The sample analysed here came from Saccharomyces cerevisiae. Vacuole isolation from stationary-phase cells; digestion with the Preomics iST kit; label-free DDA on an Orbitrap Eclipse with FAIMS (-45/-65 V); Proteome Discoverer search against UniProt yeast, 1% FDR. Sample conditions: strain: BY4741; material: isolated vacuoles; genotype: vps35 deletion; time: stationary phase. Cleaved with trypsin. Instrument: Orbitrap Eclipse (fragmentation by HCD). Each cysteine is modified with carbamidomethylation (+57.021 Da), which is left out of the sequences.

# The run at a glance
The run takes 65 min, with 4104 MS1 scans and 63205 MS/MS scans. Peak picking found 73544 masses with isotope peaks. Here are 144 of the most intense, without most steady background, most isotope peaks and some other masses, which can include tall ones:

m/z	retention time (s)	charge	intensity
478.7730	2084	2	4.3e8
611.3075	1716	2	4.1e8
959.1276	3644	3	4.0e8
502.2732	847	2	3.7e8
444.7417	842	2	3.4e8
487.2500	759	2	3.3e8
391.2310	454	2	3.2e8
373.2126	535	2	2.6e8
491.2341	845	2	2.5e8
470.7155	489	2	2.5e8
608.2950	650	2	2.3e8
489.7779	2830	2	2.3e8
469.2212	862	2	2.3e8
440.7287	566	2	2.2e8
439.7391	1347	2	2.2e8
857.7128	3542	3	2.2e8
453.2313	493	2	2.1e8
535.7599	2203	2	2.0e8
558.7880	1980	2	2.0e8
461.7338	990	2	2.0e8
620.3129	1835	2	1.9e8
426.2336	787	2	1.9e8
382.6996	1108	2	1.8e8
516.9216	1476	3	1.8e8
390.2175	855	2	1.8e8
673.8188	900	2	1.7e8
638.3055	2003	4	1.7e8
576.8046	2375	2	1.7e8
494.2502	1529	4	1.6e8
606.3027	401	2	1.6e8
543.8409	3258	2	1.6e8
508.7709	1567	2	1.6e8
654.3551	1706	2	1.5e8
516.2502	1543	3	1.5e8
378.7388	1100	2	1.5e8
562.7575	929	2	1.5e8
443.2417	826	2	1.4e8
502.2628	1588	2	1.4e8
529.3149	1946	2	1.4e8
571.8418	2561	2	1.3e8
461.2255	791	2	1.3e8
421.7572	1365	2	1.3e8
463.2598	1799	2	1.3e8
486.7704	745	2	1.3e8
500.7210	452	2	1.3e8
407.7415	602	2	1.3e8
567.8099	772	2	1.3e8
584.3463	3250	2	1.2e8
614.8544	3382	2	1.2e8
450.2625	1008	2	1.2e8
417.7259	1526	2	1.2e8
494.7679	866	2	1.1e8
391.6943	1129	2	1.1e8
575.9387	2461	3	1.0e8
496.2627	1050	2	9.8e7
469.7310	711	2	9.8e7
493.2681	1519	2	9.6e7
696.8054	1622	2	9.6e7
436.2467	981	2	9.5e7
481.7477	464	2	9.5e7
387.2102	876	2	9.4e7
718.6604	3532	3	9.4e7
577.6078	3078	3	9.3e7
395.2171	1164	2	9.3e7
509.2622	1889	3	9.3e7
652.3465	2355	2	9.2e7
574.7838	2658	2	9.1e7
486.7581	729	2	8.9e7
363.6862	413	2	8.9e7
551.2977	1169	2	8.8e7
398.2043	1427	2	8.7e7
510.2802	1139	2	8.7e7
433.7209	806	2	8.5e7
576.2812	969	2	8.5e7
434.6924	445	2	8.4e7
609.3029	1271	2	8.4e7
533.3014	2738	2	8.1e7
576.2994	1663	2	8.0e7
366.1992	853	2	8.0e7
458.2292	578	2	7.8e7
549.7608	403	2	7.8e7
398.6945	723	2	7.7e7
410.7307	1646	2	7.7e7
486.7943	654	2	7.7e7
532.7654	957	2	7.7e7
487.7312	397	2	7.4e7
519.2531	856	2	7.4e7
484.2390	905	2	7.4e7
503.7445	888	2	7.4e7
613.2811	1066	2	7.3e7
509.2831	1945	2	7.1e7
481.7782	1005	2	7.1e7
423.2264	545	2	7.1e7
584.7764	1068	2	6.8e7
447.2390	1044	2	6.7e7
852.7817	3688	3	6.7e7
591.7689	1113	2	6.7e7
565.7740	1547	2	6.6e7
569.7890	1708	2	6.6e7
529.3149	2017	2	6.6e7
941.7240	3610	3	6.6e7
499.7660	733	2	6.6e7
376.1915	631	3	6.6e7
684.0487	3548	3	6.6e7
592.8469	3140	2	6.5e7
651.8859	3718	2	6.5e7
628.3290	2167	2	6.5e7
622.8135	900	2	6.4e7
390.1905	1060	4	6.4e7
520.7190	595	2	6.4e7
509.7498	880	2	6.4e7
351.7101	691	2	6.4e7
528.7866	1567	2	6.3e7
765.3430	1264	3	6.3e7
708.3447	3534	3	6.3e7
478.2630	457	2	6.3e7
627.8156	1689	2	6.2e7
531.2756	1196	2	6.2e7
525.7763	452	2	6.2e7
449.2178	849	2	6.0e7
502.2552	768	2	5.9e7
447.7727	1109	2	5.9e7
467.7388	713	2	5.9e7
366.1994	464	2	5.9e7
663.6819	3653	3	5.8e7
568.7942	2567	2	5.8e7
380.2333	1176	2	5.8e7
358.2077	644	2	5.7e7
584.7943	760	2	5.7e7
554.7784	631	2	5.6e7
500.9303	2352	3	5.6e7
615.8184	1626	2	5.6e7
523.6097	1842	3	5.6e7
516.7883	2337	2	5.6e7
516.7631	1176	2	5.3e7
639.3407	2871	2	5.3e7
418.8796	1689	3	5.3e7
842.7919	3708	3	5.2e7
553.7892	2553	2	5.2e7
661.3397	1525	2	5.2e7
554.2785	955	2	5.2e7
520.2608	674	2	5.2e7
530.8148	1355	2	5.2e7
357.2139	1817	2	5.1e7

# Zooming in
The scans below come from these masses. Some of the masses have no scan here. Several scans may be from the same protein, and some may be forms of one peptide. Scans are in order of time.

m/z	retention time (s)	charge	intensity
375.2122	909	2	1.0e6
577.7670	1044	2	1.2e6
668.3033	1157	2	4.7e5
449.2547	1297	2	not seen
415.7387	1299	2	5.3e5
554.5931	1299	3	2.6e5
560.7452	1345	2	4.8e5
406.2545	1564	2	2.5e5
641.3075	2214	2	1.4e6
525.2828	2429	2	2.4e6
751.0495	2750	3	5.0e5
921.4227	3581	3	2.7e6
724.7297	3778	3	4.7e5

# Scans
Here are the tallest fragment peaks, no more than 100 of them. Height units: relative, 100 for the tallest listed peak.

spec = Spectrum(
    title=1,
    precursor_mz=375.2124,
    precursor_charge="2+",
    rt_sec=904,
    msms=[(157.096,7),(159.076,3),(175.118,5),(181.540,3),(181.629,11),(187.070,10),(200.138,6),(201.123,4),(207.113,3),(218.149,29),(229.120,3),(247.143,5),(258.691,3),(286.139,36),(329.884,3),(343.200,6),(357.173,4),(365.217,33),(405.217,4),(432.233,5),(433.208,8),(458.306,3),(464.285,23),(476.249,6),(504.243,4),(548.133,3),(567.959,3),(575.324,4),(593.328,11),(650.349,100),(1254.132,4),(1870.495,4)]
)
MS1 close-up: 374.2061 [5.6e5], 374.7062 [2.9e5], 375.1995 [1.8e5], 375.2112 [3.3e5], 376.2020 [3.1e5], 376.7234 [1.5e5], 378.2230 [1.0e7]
Proposed peptide: VGEVFAK (almost certain)
Protein: ATP-dependent (S)-NAD(P)H-hydrate dehydratase (NNR2, P36059)
Fragment matches: b2 157.096; int(GE-CO) 159.076; int(GE) 187.070; y2-H2O 200.138; y2-NH3 201.123; y2 218.149; int(EV) 229.120; int(VF) 247.143; b3 286.139; y3 365.217; int(GEVF) 433.208; y4 464.285; y5 593.328; y6 650.349

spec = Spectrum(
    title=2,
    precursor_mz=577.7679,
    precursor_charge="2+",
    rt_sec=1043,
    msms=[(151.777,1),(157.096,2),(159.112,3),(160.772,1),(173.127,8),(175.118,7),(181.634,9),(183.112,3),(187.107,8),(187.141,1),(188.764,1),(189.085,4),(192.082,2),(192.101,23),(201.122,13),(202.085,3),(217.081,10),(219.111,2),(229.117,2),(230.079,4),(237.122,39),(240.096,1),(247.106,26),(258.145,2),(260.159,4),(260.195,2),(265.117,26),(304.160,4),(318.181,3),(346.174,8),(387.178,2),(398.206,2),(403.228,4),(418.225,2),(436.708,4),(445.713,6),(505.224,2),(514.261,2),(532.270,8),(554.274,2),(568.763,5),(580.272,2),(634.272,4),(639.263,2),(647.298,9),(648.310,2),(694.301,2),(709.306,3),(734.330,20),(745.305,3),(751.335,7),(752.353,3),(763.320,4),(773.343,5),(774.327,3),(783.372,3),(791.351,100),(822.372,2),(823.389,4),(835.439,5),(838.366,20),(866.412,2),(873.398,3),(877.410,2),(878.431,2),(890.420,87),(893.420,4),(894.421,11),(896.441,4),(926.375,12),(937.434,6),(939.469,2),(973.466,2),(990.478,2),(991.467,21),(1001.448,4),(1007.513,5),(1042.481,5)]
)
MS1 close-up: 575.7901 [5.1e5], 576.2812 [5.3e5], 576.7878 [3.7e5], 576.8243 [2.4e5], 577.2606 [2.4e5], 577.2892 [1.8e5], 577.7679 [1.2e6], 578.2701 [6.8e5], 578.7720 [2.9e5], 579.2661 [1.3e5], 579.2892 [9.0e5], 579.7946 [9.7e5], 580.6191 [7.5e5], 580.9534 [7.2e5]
Proposed peptide: YTVGSDEVER (almost certain)
Protein: Serine/threonine-protein kinase HAL5 (HAL5, P38970)
Fragment matches: int(VG) 157.096; int(TV-CO) 173.127; y1 175.118; int(TV-H2O) 183.112; int(TV) 201.122; int(EV) 229.117; a2 237.122; b2-H2O 247.106; int(TVG) 258.145; b2 265.117; y2 304.160; b3-H2O 346.174; y7-H2O^2+ 387.178; y3 403.228; y8-H2O^2+ 436.708; y8^2+ 445.713; y4-H2O 514.261; y4 532.270; prec-H2O^2+ 568.763; y5 647.298; y6 734.330; y7-H2O 773.343; y7-NH3 774.327; y7 791.351; y8-NH3 873.398; y8 890.420; y9 991.467

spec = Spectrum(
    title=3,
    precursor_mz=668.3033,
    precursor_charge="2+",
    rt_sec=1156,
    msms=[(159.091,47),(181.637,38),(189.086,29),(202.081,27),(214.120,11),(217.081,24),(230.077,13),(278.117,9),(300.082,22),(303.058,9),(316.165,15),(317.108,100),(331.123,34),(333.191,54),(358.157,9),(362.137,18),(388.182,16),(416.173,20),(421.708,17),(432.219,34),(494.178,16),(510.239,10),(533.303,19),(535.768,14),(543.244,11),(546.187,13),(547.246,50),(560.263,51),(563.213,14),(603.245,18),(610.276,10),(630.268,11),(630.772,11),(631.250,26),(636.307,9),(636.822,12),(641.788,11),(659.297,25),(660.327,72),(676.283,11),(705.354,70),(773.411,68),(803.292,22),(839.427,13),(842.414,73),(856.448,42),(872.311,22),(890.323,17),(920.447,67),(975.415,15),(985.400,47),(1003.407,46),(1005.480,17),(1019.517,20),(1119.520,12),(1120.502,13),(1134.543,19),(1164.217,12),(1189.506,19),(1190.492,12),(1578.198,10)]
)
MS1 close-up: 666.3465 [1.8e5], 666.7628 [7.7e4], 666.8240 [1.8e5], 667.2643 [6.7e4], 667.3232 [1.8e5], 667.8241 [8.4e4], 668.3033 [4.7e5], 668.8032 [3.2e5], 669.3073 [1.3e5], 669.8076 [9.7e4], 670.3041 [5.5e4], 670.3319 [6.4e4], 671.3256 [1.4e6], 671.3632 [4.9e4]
Proposed peptide: SENYHGDSIWK (almost certain)
Protein: Nucleoporin NUP120 (NUP120, P35729)
Fragment matches: Imm-W 159.091; a2 189.086; b2 217.081; y2-NH3 316.165; b3 331.123; y2 333.191; y7^2+ 421.708; y4 533.303; y9^2+ 560.263; b5 631.250; prec-H2O^2+ 659.297; y6 705.354; b7 803.292; y7 842.414; b8-H2O 872.311; b8 890.323; a9 975.415; b9-H2O 985.400; b9 1003.407; y8 1005.480; y9 1119.520

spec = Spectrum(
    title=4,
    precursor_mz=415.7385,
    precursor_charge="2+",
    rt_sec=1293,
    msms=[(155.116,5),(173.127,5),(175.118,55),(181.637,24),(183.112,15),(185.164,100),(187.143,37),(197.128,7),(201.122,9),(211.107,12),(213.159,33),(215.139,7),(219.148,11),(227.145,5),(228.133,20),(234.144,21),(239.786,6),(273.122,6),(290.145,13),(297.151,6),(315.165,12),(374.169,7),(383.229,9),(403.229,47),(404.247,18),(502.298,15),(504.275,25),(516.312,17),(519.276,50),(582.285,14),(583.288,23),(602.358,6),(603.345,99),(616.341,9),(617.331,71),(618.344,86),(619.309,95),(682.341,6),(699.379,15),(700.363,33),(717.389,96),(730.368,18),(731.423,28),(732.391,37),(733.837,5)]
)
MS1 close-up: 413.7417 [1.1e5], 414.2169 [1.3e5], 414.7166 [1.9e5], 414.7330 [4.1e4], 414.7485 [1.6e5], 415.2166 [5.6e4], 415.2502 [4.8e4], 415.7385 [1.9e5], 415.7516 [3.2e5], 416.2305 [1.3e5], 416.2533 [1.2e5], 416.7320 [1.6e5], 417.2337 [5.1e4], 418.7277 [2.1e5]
Proposed peptide: INSLLDR (almost certain)
Protein: ATP-dependent (S)-NAD(P)H-hydrate dehydratase (NNR2, P36059)
Fragment matches: y1 175.118; b2-NH3 211.107; b2 228.133; y2-NH3 273.122; y2 290.145; b3-H2O 297.151; b3 315.165; y3 403.229; y4 516.312; y5 603.345; y6-H2O 699.379; y6-NH3 700.363; y6 717.389

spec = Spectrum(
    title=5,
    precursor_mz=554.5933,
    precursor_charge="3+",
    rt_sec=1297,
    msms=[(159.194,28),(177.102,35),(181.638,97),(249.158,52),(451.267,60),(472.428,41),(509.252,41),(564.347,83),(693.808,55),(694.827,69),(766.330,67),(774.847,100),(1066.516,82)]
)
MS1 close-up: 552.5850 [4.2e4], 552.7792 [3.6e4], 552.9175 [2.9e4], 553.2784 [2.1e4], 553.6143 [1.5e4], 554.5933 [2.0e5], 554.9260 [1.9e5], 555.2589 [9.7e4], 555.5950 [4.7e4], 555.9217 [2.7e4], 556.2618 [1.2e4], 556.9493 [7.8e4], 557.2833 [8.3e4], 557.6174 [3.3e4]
Proposed peptide: LCNAHSDNGELYLR (highly likely)
Protein: Nucleoporin NUP120 (NUP120, P35729)
Fragment matches: y3 451.267; y4 564.347; y12^2+ 694.827; y13-NH3^2+ 766.330; y13^2+ 774.847; y9 1066.516

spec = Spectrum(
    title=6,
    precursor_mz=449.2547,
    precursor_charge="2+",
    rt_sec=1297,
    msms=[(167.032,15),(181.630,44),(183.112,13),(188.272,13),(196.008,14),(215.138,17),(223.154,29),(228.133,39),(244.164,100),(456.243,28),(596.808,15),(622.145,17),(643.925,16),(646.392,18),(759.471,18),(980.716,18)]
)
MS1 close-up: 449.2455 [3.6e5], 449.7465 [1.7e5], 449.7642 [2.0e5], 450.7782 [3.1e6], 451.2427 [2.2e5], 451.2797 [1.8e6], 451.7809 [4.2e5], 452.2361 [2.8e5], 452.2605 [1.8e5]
Proposed peptide: LNLTPDPK (more likely than not)
Protein: Kelch repeat-containing protein 3 (KEL3, Q08979), if the peptide is right
Fragment matches: int(LT) 215.138; b2 228.133; y2 244.164; y4 456.243

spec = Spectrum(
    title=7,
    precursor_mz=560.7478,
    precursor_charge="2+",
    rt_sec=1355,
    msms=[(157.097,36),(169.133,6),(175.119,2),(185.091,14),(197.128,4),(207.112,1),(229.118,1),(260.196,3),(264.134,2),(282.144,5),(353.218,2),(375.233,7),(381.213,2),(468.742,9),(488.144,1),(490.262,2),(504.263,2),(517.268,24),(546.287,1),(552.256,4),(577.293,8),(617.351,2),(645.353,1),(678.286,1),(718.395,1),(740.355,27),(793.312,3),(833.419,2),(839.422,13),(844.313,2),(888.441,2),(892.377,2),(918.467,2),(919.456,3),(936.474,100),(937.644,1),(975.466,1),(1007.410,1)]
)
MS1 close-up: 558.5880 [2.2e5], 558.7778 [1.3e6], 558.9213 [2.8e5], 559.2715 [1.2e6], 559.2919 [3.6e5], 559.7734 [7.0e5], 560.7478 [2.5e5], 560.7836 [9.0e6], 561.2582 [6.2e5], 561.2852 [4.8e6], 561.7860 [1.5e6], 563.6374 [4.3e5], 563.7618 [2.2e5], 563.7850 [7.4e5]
Proposed peptide: LDVDMDEQR (highly likely)
Protein: ATP-dependent (S)-NAD(P)H-hydrate dehydratase (NNR2, P36059)
Fragment matches: y1 175.119; b2 229.118; y5 678.286; y6 793.312; y7 892.377; y8 1007.410

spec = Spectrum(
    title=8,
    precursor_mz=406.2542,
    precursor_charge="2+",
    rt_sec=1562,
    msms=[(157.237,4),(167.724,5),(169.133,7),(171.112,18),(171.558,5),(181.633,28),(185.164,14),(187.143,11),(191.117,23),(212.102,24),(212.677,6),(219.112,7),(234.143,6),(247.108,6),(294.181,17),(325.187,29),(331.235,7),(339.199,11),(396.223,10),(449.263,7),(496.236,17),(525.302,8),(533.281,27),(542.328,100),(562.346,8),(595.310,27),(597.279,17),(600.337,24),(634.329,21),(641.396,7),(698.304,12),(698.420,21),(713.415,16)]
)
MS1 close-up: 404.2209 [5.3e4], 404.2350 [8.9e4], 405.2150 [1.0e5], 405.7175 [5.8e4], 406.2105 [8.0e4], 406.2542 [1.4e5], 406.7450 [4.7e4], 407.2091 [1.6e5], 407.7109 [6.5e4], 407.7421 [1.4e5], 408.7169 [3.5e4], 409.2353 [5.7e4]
Proposed peptide: LGVPNIAK (almost certain)
Protein: Serine/threonine-protein kinase HAL5 (HAL5, P38970)
Fragment matches: b2 171.112; int(PNI) 325.187; y3 331.235; int(PNIA) 396.223; y5-NH3 525.302; y5 542.328; y6 641.396; y7 698.420

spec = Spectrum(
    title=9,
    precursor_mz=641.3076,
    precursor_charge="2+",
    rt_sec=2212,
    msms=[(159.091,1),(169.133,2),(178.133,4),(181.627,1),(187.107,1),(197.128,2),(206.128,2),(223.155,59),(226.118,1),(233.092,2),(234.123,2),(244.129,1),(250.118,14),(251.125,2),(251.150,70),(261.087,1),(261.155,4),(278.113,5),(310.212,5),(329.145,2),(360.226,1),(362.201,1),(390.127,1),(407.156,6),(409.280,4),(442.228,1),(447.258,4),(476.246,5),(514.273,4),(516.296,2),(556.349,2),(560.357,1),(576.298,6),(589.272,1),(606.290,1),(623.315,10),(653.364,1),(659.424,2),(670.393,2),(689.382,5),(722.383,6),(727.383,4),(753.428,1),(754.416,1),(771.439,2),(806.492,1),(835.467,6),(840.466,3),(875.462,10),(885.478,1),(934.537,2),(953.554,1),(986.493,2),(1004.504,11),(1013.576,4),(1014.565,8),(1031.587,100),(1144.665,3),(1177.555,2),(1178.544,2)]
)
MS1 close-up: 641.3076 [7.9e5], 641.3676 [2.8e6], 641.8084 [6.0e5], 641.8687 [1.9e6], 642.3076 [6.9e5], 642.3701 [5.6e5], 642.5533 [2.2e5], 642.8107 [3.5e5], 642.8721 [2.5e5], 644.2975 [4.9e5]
Proposed peptide: NYEWIESVNK (almost certain)
Protein: Nucleoporin NUP120 (NUP120, P35729)
Fragment matches: Imm-W 159.091; y2-NH3 244.129; a2 250.118; b2-NH3 261.087; y2 261.155; b2 278.113; y3 360.226; b3-NH3 390.127; b3 407.156; y4 447.258; y5 576.298; y6 689.382; y7 875.462; y8-H2O 986.493; y8 1004.504
Probable second peptide in the scan: HLPVLVFNTNK (2+), giving b2 251.150; y3 362.201; y4 476.246; b5 560.357; y5 623.315; b6 659.424; y6 722.383; b7 806.492; y7 835.467; y8 934.537; y9 1031.587; y10 1144.665

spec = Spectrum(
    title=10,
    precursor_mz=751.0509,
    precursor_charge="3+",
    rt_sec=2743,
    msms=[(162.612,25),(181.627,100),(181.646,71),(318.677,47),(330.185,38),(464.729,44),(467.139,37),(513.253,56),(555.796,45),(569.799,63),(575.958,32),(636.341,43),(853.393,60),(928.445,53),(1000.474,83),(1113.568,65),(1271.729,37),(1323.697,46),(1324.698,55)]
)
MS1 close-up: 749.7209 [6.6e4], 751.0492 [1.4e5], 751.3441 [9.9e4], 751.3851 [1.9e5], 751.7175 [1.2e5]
Proposed peptide: KVDGVHYEPLLFNDNSYLK (highly likely)
Protein: Nucleoporin NUP120 (NUP120, P35729)
Fragment matches: b6^2+ 318.677; b8^2+ 464.729; b9^2+ 513.253; b10^2+ 569.799; b6 636.341; y7 853.393; b8 928.445; y8 1000.474; y9 1113.568; y11 1323.697; y11 M+1 1324.698

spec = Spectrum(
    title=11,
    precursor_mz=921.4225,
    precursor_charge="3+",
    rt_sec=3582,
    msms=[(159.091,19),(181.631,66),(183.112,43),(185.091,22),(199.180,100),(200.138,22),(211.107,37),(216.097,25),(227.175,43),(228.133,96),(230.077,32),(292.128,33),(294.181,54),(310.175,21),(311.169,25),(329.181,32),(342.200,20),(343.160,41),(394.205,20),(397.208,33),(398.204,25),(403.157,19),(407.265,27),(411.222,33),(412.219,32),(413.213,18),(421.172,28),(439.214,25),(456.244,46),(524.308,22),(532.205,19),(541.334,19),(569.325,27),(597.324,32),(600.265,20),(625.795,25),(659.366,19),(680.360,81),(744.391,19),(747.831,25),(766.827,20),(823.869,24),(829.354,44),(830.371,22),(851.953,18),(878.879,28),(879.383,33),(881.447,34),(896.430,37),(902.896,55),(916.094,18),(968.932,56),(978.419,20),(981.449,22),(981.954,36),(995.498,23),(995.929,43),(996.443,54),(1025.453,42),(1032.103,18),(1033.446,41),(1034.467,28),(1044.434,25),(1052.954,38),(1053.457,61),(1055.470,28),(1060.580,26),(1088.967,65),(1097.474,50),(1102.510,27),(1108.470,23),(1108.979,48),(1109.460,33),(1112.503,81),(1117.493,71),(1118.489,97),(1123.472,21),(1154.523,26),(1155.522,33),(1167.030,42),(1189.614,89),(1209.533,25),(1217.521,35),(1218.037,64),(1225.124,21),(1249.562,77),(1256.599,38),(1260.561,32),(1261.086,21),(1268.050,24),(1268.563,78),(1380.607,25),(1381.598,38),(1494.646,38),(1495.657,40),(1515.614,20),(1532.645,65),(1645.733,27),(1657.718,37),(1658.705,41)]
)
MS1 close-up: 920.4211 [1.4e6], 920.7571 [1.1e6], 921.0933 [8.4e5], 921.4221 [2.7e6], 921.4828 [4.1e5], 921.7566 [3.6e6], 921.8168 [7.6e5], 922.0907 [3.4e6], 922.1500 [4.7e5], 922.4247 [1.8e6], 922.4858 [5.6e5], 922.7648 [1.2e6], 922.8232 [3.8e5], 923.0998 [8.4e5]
Proposed peptide: LNTTVENWFYNMHSETDGSELFK (highly likely)
Protein: Nucleoporin NUP120 (NUP120, P35729)
Fragment matches: Imm-W 159.091; a2 200.138; b2-NH3 211.107; b2 228.133; y2 294.181; b3-H2O 311.169; b3 329.181; int(VEN) 343.160; y7^2+ 398.204; y3 407.265; b4-H2O 412.219; y6 680.360; y13^2+ 747.831; y14^2+ 829.354; y8 896.430; y15^2+ 902.896; y16^2+ 995.929; b17-NH3^2+ 1033.446; y17-NH3^2+ 1044.434; y17^2+ 1052.954; y17^2+ M+1 1053.457; y18-H2O^2+ 1108.470; y18-NH3^2+ 1108.979; y10 1112.503; y18^2+ 1117.493; y19^2+ 1167.030; y20^2+ 1217.521; y11 1249.562; y21^2+ 1268.050; y12 1380.607; y13 1494.646; b12-H2O 1495.657; y14 1657.718

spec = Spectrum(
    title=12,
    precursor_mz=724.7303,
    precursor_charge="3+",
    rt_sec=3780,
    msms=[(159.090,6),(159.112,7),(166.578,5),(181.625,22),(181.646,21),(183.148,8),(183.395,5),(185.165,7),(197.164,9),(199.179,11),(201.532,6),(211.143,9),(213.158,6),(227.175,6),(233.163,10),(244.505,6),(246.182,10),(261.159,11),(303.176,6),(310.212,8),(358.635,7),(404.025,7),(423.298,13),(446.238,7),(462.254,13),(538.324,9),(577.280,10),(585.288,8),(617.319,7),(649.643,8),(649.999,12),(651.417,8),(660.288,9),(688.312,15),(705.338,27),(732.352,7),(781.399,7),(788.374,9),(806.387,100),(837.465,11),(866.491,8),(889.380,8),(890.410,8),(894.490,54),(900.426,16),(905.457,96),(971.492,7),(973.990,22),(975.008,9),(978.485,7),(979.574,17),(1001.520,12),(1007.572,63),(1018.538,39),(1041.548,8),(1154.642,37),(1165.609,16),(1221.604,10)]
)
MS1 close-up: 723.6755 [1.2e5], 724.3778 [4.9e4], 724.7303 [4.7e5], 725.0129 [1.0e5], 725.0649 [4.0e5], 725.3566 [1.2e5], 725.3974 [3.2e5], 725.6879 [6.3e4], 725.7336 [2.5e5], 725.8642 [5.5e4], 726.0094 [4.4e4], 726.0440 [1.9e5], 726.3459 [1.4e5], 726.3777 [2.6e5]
Proposed peptide: IPLVIDADGLFLVTQDSEVK (almost certain)
Protein: ATP-dependent (S)-NAD(P)H-hydrate dehydratase (NNR2, P36059)
Fragment matches: a2 183.148; int(LV-CO) 185.165; b2 211.143; int(LV) 213.158; int(LF-CO) 233.163; y2 246.182; int(LF) 261.159; int(PLV) 310.212; b4 423.298; y4 462.254; int(PLVID) 538.324; y5 577.280; y6-NH3 688.312; y6 705.338; y7-H2O 788.374; y7 806.387; b8 837.465; a9 866.491; b9 894.490; y8 905.457; a10 979.574; y9-NH3 1001.520; b10 1007.572; y9 1018.538; b11 1154.642; y10 1165.609

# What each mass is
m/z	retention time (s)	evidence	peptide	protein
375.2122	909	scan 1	VGEVFAK	NNR2
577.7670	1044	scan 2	YTVGSDEVER	HAL5
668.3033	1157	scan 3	SENYHGDSIWK	NUP120
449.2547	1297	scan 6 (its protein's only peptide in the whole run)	LNLTPDPK (uncertain)	KEL3, if the peptide is right (rests on one peptide)
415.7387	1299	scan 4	INSLLDR	NNR2
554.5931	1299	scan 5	LCNAHSDNGELYLR	NUP120
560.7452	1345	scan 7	LDVDMDEQR	NNR2
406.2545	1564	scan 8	LGVPNIAK	HAL5
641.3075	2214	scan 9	NYEWIESVNK	NUP120
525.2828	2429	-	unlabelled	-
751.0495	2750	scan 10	KVDGVHYEPLLFNDNSYLK	NUP120
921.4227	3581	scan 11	LNTTVENWFYNMHSETDGSELFK	NUP120
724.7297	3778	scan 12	IPLVIDADGLFLVTQDSEVK	NNR2

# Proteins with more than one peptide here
- Scans 1, 4, 7 and 12: 4 peptides of ATP-dependent (S)-NAD(P)H-hydrate dehydratase (NNR2, P36059). These scans cover residues 95-103, 106-112, 147-166 and 328-334 of its 337 residues.
- Scans 2 and 8: 2 peptides of Serine/threonine-protein kinase HAL5 (HAL5, P38970). These scans cover residues 84-91 and 156-165 of its 855 residues.
- Scans 3, 5, 9, 10 and 11: 5 peptides of Nucleoporin NUP120 (NUP120, P35729). These scans cover residues 188-206, 375-384, 486-508, 799-809 and 925-938 of its 1037 residues.